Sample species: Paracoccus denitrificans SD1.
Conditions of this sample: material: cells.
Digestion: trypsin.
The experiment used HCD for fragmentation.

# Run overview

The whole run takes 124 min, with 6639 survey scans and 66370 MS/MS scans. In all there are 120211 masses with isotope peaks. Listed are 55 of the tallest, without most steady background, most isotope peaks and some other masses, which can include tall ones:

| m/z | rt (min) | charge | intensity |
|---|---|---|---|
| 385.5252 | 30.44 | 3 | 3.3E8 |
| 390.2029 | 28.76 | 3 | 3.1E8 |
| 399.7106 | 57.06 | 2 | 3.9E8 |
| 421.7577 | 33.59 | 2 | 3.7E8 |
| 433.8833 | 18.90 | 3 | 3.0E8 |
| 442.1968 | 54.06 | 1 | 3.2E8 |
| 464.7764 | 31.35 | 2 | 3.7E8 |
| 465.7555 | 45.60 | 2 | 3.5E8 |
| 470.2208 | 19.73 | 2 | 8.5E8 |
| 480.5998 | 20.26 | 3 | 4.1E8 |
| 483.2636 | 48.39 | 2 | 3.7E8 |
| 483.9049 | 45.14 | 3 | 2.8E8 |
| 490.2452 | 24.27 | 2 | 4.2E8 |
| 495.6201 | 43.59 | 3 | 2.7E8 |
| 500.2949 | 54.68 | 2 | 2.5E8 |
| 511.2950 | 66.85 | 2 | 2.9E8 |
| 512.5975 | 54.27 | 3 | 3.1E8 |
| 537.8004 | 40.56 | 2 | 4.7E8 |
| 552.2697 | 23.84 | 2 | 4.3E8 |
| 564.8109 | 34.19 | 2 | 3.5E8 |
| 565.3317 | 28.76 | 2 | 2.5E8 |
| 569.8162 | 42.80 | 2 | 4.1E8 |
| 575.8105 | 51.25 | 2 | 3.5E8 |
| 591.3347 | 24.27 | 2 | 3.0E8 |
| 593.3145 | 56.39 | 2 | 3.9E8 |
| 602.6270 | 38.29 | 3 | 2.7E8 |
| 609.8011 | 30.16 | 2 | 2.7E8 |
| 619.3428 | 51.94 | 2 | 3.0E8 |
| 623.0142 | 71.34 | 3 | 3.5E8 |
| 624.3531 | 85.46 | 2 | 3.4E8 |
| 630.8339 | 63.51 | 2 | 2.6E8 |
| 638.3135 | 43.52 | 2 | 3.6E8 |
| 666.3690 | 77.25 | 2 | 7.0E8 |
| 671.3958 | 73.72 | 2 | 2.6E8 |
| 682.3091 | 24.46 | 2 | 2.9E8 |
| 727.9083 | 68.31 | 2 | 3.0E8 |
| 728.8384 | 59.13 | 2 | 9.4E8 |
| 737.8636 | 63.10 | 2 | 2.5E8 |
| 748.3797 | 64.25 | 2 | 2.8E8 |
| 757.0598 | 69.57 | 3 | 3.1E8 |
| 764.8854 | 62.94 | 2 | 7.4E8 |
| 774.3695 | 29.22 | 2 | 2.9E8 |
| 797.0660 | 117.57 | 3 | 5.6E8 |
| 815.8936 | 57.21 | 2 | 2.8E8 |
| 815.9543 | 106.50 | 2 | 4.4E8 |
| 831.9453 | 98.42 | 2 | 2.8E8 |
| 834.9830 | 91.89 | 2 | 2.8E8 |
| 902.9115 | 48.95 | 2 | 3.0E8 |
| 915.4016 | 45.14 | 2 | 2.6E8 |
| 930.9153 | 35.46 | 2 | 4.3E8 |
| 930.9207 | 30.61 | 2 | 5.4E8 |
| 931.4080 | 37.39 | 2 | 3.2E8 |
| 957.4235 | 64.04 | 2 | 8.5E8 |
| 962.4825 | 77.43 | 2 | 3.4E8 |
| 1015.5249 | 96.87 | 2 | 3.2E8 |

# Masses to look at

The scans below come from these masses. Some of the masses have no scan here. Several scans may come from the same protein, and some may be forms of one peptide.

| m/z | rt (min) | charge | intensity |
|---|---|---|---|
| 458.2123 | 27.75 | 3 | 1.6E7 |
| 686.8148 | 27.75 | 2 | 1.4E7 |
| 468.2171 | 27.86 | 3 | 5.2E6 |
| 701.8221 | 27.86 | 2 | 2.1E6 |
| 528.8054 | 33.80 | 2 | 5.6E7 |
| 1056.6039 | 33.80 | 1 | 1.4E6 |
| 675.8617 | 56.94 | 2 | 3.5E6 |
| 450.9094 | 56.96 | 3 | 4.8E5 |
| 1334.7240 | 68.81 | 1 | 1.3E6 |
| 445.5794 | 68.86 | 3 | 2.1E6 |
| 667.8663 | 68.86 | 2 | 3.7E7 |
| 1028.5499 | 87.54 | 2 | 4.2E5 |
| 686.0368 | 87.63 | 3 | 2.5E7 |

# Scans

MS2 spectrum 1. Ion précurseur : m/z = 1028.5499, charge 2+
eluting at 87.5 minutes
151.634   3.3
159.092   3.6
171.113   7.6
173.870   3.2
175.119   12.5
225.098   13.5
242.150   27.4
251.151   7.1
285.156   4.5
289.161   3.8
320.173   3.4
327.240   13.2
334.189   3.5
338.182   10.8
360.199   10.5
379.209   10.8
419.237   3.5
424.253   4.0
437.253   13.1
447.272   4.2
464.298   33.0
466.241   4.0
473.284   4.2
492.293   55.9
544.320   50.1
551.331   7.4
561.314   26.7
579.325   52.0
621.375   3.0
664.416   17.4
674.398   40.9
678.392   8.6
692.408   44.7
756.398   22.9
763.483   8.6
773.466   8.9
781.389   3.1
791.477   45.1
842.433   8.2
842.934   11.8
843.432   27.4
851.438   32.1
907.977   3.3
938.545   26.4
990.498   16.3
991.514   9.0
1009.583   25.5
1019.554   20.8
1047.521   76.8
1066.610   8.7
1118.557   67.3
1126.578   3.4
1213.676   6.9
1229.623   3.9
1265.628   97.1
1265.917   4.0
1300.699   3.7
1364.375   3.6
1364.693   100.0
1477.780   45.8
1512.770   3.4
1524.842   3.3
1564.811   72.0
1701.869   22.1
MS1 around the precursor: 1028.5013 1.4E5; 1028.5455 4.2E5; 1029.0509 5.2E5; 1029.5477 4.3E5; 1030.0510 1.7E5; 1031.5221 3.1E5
Peak assignments:
mz,ion
175.119,y1
289.161,y2
360.199,y3
473.284,y4
544.320,y5
756.398,y7
843.432,y8
990.498,y9
1047.521,y10
1118.557,y11
1265.628,y12
1364.693,y13
1477.780,y14
1564.811,y15
1701.869,y16
851.438,y16++
907.977,y17++
171.113,b2
242.150,b3
492.293,b5
579.325,b6
692.408,b7
791.477,b8
938.545,b9
1009.583,b10
1066.610,b11
1213.676,b12
1300.699,b13
1512.770,b15
842.433,y16-H2O++
561.314,b6-H2O
674.398,b7-H2O
773.466,b8-H2O
464.298,a5
551.331,a6
664.416,a7
763.483,a8
1019.554,p-H2O++
225.098,int HS
251.151,int IH
320.173,int IHS-H2O
338.182,int IHS
379.209,int GAIH
437.253,int HSIV
842.934,y16-H2O++ 13C
ID: IGAIHSIVFAGFSPDALANR [0.99]
From: Acetyl-coenzyme A synthetase (acsA, A1BAR9)

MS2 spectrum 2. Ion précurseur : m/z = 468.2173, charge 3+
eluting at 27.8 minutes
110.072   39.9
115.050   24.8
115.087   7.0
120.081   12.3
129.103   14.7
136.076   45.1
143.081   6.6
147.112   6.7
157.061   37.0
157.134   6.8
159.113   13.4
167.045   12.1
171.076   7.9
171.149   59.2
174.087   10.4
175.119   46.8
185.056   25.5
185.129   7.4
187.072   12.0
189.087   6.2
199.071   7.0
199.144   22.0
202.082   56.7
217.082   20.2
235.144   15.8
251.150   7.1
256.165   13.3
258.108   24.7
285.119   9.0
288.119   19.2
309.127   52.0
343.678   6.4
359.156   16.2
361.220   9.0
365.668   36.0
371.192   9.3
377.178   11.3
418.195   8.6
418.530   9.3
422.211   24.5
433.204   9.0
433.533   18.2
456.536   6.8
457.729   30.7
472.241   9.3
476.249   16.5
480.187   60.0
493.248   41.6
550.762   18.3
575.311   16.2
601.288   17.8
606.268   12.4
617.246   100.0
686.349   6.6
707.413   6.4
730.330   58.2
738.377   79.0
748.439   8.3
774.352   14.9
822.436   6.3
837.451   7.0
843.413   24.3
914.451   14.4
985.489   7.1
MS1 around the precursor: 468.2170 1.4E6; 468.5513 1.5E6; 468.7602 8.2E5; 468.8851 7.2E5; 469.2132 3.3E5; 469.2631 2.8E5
Peak assignments:
mz,ion
175.119,y1
377.178,y3
480.187,y4
617.246,y5
309.127,y5++
730.330,y6
365.668,y6++
843.413,y7
422.211,y7++
914.451,y8
457.729,y8++
985.489,y9
493.248,y9++
550.762,y10++
601.288,y11++
202.082,b2
185.056,b2-NH3
285.119,b3-H2O
174.087,a2
115.087,int AA-CO
143.081,int AA
157.134,int AL-CO
185.129,int AL
187.072,int DA
189.087,int TD-CO
199.071,int TD-H2O
217.082,int TD
251.150,int LH
256.165,int AAL
258.108,int DAA
288.119,int TDA
359.156,int TDAA
371.192,int DAAL
110.072,imm. H
ID: SNTDAALLHCSDR [0.90]
From: Acetyl-coenzyme A synthetase (acsA, A1BAR9)
Another precursor seems to contribute: VVYVDSVR, charge 2, m/z 468.76; its peaks: b2 199.144, y3 361.220, y4 476.249, y5 575.311, y6 738.377, y7 837.451

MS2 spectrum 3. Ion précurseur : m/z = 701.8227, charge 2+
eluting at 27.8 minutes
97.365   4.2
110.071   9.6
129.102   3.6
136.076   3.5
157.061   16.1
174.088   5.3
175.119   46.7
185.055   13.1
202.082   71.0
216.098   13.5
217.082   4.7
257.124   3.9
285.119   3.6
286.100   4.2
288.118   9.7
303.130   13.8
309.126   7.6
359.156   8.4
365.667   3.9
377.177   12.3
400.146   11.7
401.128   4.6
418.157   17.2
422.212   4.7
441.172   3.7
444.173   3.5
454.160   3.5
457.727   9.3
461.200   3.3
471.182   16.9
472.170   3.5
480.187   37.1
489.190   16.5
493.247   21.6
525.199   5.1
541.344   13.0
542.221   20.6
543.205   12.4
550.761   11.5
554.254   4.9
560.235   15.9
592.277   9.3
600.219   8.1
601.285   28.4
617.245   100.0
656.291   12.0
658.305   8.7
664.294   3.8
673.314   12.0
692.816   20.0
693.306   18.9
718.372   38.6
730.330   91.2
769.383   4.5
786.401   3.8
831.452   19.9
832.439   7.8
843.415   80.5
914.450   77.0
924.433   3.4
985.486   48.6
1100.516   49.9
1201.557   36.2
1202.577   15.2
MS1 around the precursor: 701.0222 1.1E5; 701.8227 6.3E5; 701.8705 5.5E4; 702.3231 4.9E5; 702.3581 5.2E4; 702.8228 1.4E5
The same neutral mass as scan 2, at another charge and at about the same time. The peaks in common include scan 2's y7, y7++, y8, y8++, y9, y9++, y10++ and y11++.
Peak assignments:
mz,ion
175.119,y1
377.177,y3
480.187,y4
617.245,y5
730.330,y6
365.667,y6++
843.415,y7
422.212,y7++
914.450,y8
457.727,y8++
985.486,y9
493.247,y9++
1100.516,y10
550.761,y10++
1201.557,y11
601.285,y11++
658.305,y12++
202.082,b2
303.130,b3
418.157,b4
489.190,b5
560.235,b6
673.314,b7
786.401,b8
600.219,y5-NH3
592.277,y11-H2O++
185.055,b2-NH3
285.119,b3-H2O
286.100,b3-NH3
400.146,b4-H2O
401.128,b4-NH3
471.182,b5-H2O
472.170,b5-NH3
542.221,b6-H2O
543.205,b6-NH3
656.291,b7-NH3
174.088,a2
461.200,a5
692.816,p-H2O++
693.306,p-NH3++
216.098,int NT
217.082,int TD
288.118,int TDA
359.156,int TDAA
110.071,imm. H
ID: SNTDAALLHCSDR [0.90]
From: Acetyl-coenzyme A synthetase (acsA, A1BAR9)

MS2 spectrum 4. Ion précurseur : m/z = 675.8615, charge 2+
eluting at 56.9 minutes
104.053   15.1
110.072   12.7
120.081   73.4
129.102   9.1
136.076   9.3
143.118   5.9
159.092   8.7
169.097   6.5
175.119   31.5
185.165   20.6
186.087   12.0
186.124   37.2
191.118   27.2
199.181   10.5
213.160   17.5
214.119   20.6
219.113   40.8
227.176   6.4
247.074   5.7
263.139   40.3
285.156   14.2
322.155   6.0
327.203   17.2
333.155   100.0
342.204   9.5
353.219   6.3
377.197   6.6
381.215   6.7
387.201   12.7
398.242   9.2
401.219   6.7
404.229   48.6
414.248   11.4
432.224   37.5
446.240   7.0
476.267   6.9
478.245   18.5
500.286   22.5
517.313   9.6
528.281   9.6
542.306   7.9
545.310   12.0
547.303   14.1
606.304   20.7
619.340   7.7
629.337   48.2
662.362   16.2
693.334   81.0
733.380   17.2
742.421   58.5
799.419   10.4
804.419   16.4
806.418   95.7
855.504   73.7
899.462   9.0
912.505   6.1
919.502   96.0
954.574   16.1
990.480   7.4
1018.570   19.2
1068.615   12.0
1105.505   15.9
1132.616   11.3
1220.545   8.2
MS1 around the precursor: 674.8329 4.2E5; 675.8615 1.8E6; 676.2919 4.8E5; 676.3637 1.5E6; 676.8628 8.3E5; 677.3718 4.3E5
Peak assignments:
mz,ion
175.119,y1
322.155,y2
478.245,y4
606.304,y5
693.334,y6
806.418,y7
919.502,y8
1018.570,y9
1132.616,y10
219.113,b2
333.155,b3
432.224,b4
545.310,b5
414.248,y4-CH4SO
542.306,y5-CH4SO
629.337,y6-CH4SO
742.421,y7-CH4SO
855.504,y8-CH4SO
954.574,y9-CH4SO
1068.615,y10-CH4SO
528.281,b5-NH3
191.118,a2
404.229,a4
517.313,a5
185.165,int VL-CO
186.087,int AN
186.124,int NV-CO
199.181,int LL-CO
213.160,int VL
214.119,int NV
227.176,int LL
285.156,int ANV
327.203,int NVL
398.242,int ANVL
104.053,imm. M
120.081,imm. F
ID: FANVLLSQGVM[+15.9949]R [0.99]
From: Acetyl-coenzyme A synthetase (acsA, A1BAR9)
Another precursor seems to contribute: MDDGEAWAVAMR, charge 2, m/z 676.29; its peaks: b2 247.074, y3 377.197, y4 476.267, y5 547.303, y6 733.380, y7 804.419, y9 990.480, y10 1105.505

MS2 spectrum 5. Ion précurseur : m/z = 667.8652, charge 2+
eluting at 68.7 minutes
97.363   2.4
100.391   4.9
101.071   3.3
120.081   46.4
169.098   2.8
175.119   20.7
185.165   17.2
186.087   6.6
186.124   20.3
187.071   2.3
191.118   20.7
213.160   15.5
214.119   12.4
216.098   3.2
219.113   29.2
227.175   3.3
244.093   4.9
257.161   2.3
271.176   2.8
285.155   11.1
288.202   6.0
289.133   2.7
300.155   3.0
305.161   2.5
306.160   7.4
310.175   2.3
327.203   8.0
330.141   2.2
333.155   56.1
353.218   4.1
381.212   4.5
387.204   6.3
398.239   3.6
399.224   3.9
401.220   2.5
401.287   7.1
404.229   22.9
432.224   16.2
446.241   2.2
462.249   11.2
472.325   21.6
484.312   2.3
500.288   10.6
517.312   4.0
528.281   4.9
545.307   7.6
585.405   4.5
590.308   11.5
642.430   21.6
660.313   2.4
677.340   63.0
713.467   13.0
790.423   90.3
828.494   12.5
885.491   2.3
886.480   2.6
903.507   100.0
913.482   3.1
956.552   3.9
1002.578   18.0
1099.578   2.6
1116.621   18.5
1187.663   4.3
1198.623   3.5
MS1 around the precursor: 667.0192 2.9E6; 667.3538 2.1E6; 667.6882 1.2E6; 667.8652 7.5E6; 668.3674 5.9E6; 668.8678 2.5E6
Compared with scan 4, this peptide measures about 15.99 Da lighter. Recurring here: scan 4's b2, b3, b4, b5 and y1. Shifted by that mass: that scan's y2 to 306.160, y4 to 462.249, y5 to 590.308, y6 to 677.340, y7 to 790.423.
Peak assignments:
mz,ion
175.119,y1
306.160,y2
462.249,y4
590.308,y5
677.340,y6
790.423,y7
903.507,y8
1002.578,y9
1116.621,y10
1187.663,y11
219.113,b2
333.155,b3
432.224,b4
545.307,b5
289.133,y2-NH3
660.313,y6-NH3
387.204,y7-NH3++
885.491,y8-H2O
886.480,y8-NH3
528.281,b5-NH3
913.482,b9-NH3
191.118,a2
305.161,a3
404.229,a4
517.312,a5
186.087,int AN
186.124,int NV-CO
214.119,int NV
216.098,int SQ
227.175,int LL
285.155,int ANV
327.203,int NVL
398.239,int ANVL
101.071,imm. Q
120.081,imm. F
ID: FANVLLSQGVMR [0.99]
From: Acetyl-coenzyme A synthetase (acsA, A1BAR9)
Another precursor seems to contribute: VLEGLSGANSDQDAGIAIIR, charge 3, m/z 667.02; its peaks: b2 213.160, y2 288.202, b4 399.224, y3 401.287, y4 472.325, y5 585.405, y6 642.430, y7 713.467, y8 828.494, y9 956.552

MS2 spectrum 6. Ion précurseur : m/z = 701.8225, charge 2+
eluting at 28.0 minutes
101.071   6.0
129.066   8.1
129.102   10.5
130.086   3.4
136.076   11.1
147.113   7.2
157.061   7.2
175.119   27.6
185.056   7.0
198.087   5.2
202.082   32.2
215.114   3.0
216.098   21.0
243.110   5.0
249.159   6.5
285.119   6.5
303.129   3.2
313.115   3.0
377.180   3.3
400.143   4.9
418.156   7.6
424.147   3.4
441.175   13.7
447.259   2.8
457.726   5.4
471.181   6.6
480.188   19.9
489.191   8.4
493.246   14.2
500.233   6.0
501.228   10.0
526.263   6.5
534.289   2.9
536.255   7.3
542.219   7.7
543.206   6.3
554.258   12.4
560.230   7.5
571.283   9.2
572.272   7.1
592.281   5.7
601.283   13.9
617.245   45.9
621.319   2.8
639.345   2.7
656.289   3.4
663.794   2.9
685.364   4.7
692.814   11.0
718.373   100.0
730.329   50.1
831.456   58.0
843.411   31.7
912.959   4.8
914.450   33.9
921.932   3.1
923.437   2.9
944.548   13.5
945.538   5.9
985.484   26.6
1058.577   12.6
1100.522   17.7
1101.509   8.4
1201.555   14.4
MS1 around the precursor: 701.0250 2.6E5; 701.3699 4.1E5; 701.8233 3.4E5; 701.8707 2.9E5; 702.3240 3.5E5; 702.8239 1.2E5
Same neutral mass as scan 2, in a different charge state and at about the same time. Shared peaks include scan 2's y5, y6, y7, y8, y8++, y9, y9++ and y11++.
Peak assignments:
mz,ion
175.119,y1
377.180,y3
480.188,y4
617.245,y5
730.329,y6
843.411,y7
914.450,y8
457.726,y8++
985.484,y9
493.246,y9++
1100.522,y10
1201.555,y11
601.283,y11++
202.082,b2
303.129,b3
418.156,b4
489.191,b5
560.230,b6
592.281,y11-H2O++
185.056,b2-NH3
285.119,b3-H2O
400.143,b4-H2O
471.181,b5-H2O
542.219,b6-H2O
543.206,b6-NH3
656.289,b7-NH3
692.814,p-H2O++
198.087,int NT-H2O
216.098,int NT
ID: SNTDAALLHCSDR [0.90]
From: Acetyl-coenzyme A synthetase (acsA, A1BAR9)

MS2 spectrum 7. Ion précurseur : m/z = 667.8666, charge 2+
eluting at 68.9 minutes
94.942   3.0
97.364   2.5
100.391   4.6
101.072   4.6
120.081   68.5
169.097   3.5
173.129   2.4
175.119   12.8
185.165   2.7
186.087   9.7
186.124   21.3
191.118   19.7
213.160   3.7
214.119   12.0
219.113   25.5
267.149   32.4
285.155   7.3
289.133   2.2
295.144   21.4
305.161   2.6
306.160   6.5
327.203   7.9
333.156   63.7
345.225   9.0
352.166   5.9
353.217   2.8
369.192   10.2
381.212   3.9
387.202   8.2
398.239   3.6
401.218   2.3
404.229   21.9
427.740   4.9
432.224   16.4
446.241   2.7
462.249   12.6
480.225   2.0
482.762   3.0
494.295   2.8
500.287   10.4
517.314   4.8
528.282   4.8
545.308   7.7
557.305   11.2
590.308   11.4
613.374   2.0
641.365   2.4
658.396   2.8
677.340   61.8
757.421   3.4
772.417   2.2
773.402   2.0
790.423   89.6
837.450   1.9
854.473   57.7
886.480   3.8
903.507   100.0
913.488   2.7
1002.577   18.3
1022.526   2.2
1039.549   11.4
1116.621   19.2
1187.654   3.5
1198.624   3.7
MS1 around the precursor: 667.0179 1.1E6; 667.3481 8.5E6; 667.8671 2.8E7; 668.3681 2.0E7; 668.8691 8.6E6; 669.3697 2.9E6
Same precursor as scan 5 and at about the same time. Shared peaks include that scan's y4, y5, y6, y7, y8, y9, y10 and y11.
Peak assignments:
mz,ion
175.119,y1
306.160,y2
462.249,y4
590.308,y5
677.340,y6
790.423,y7
903.507,y8
1002.577,y9
1116.621,y10
1187.654,y11
219.113,b2
333.156,b3
432.224,b4
545.308,b5
658.396,b6
289.133,y2-NH3
772.417,y7-H2O
773.402,y7-NH3
387.202,y7-NH3++
886.480,y8-NH3
528.282,b5-NH3
641.365,b6-NH3
191.118,a2
305.161,a3
404.229,a4
517.314,a5
185.165,int VL-CO
186.087,int AN
186.124,int NV-CO
213.160,int VL
214.119,int NV
285.155,int ANV
327.203,int NVL
398.239,int ANVL
101.072,imm. Q
120.081,imm. F
ID: FANVLLSQGVMR [0.99]
From: Acetyl-coenzyme A synthetase (acsA, A1BAR9)
Another precursor seems to contribute: FFGQPSLPDGLR, charge 2, m/z 667.35; its peaks: b2 295.144, y3 345.225, b3 352.166, b4 480.225, y5 557.305, y7 757.421, y8 854.473, y10 1039.549

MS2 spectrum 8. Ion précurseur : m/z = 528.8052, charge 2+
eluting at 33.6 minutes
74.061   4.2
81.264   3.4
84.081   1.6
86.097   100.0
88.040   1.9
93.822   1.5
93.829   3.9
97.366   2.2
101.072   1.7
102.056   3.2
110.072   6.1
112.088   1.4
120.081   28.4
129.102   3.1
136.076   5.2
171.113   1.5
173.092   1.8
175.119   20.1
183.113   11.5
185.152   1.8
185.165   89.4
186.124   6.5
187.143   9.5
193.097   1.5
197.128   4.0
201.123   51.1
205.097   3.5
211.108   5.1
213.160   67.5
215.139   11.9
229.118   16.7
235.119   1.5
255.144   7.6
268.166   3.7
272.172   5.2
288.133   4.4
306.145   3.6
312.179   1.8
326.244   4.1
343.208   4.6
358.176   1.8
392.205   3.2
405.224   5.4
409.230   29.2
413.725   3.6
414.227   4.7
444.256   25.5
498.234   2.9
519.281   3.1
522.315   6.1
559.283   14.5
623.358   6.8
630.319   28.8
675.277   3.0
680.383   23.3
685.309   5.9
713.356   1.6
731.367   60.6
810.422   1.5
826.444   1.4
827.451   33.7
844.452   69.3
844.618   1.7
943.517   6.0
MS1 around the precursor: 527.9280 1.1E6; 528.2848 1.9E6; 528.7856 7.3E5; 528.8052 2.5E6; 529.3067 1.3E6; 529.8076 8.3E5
Peak assignments:
mz,ion
175.119,y1
272.172,y2
343.208,y3
444.256,y4
559.283,y5
630.319,y6
731.367,y7
844.452,y8
943.517,y9
213.160,b2
326.244,b3
255.144,y2-NH3
713.356,y7-H2O
826.444,y8-H2O
413.725,y8-H2O++
185.165,a2
173.092,int TA
187.143,int IT-CO
197.128,int IT-H2O
215.139,int IT
74.061,imm. T
86.097,imm. L/I
88.040,imm. D
112.088,imm. R-NH3
ID: LVITADTAPR [0.99]
From: Acetyl-coenzyme A synthetase (acsA, A1BAR9)

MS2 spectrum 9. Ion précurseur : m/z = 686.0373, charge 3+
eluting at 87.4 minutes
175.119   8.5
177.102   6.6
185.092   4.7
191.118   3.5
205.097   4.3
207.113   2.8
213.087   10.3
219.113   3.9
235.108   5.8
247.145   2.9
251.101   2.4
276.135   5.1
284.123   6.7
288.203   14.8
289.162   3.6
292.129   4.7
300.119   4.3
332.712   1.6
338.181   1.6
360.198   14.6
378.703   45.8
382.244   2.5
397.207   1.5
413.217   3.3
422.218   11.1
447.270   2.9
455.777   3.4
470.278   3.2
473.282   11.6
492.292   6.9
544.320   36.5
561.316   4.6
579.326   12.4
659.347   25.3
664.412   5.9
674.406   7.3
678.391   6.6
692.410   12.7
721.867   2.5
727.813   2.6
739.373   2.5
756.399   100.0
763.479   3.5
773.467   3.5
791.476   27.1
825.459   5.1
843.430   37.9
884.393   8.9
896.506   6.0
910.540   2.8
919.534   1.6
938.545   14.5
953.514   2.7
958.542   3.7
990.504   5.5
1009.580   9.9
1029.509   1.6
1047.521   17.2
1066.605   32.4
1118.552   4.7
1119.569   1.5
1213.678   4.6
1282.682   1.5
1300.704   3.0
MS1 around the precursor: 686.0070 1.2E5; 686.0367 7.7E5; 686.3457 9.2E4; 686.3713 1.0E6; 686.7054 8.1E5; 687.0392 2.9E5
The same neutral mass as scan 1, at another charge and at about the same time. Recurring here: scan 1's y3, y4, y5, y7, y8, y9, y10 and y11.
Peak assignments:
mz,ion
175.119,y1
289.162,y2
360.198,y3
473.282,y4
544.320,y5
659.347,y6
756.399,y7
378.703,y7++
843.430,y8
422.218,y8++
990.504,y9
1047.521,y10
1118.552,y11
492.292,b5
579.326,b6
692.410,b7
791.476,b8
938.545,b9
1009.580,b10
1066.605,b11
1213.678,b12
1300.704,b13
739.373,y7-NH3
413.217,y8-H2O++
1029.509,y10-H2O
561.316,b6-H2O
773.467,b8-H2O
1282.682,b13-H2O
664.412,a7
763.479,a8
177.102,int GF-CO
185.092,int SP
191.118,int FA-CO
205.097,int GF
207.113,int FS-CO
213.087,int PD
219.113,int FA
235.108,int FS
247.145,int VF
276.135,int FAG
284.123,int PDA
292.129,int GFS
300.119,int SPD
338.181,int IHS
397.207,int PDAL
ID: IGAIHSIVFAGFSPDALANR [0.99]
From: Acetyl-coenzyme A synthetase (acsA, A1BAR9)

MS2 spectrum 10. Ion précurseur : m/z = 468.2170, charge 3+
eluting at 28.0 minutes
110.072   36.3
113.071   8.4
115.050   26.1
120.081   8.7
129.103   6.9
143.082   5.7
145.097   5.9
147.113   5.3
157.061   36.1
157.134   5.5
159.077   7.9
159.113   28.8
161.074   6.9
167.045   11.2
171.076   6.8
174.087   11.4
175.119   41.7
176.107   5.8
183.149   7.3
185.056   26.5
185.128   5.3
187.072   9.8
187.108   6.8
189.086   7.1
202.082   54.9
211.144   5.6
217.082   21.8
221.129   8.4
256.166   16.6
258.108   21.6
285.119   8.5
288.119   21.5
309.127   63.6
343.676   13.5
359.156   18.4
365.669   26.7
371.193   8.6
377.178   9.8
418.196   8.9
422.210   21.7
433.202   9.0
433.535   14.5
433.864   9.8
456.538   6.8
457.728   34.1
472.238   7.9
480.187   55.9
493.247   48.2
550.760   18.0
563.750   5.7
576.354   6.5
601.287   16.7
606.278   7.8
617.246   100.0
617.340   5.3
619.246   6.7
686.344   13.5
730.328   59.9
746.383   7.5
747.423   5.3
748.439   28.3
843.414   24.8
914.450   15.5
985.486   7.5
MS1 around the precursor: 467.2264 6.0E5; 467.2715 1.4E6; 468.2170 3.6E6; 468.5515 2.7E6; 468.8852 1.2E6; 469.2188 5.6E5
Same precursor as scan 2 and at about the same time. Recurring here: that scan's y7, y7++, y8, y8++, y9, y9++, y10++ and y11++.
Peak assignments:
mz,ion
175.119,y1
377.178,y3
480.187,y4
617.246,y5
309.127,y5++
730.328,y6
365.669,y6++
843.414,y7
422.210,y7++
914.450,y8
457.728,y8++
985.486,y9
493.247,y9++
550.760,y10++
601.287,y11++
202.082,b2
185.056,b2-NH3
285.119,b3-H2O
174.087,a2
143.082,int AA
157.134,int AL-CO
159.077,int DA-CO
185.128,int AL
187.072,int DA
189.086,int TD-CO
217.082,int TD
256.166,int AAL
258.108,int DAA
288.119,int TDA
359.156,int TDAA
371.193,int DAAL
110.072,imm. H
ID: SNTDAALLHCSDR [0.90]
From: Acetyl-coenzyme A synthetase (acsA, A1BAR9)

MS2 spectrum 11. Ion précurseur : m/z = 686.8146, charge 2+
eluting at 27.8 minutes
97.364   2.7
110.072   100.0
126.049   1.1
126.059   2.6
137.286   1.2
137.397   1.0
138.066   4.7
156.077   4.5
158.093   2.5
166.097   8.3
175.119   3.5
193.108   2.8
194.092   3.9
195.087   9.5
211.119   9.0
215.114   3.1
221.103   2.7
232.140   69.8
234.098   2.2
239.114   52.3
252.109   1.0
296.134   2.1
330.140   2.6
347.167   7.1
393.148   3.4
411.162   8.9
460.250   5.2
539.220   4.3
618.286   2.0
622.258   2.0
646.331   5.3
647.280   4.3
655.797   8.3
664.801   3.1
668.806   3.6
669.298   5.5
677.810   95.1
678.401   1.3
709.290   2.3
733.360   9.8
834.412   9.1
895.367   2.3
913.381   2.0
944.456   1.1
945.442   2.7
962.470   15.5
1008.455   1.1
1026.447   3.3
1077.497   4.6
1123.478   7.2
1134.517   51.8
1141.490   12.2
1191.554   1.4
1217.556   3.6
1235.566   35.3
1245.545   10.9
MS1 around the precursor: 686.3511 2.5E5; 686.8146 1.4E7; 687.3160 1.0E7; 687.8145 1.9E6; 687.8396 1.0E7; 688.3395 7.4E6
Peak assignments:
mz,ion
175.119,y1
232.140,y2
347.167,y3
460.250,y4
646.331,y5
733.360,y6
834.412,y7
962.470,y8
1077.497,y9
1134.517,y10
1235.566,y11
618.286,y11++
239.114,b2
296.134,b3
411.162,b4
539.220,b5
913.381,b8
1141.490,b10
158.093,y1-NH3
215.114,y2-NH3
330.140,y3-NH3
944.456,y8-H2O
945.442,y8-NH3
1217.556,y11-H2O
221.103,b2-H2O
393.148,b4-H2O
622.258,b6-H2O
709.290,b7-H2O
895.367,b8-H2O
1008.455,b9-H2O
1123.478,b10-H2O
211.119,a2
677.810,p-H2O++
110.072,imm. H
ID: HTGDQTSWIDGR [0.99]
From: Acetyl-coenzyme A synthetase (acsA, A1BAR9)

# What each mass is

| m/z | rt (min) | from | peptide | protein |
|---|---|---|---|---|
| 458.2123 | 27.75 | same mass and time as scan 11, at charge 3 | HTGDQTSWIDGR | acsA |
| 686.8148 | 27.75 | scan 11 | HTGDQTSWIDGR | acsA |
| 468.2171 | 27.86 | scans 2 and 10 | SNTDAALLHCSDR | acsA |
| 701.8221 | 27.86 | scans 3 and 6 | SNTDAALLHCSDR | acsA |
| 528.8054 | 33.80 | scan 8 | LVITADTAPR | acsA |
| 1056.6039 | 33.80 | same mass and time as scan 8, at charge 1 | LVITADTAPR | acsA |
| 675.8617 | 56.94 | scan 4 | FANVLLSQGVM[+15.9949]R | acsA |
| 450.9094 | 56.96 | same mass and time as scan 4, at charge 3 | FANVLLSQGVM[+15.9949]R | acsA |
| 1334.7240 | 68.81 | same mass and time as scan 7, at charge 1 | FANVLLSQGVMR | acsA |
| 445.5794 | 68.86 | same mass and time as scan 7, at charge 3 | FANVLLSQGVMR | acsA |
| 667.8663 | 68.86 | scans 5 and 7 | FANVLLSQGVMR | acsA |
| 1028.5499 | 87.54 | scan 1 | IGAIHSIVFAGFSPDALANR | acsA |
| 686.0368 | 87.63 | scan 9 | IGAIHSIVFAGFSPDALANR | acsA |

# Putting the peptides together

- Scans 1, 2, 3, 4, 5, 6, 7, 8, 9, 10 and 11: 5 peptides of Acetyl-coenzyme A synthetase (acsA, A1BAR9). These scans cover residues 122-133, 157-176, 184-193, 202-214 and 222-233 of its 651 residues.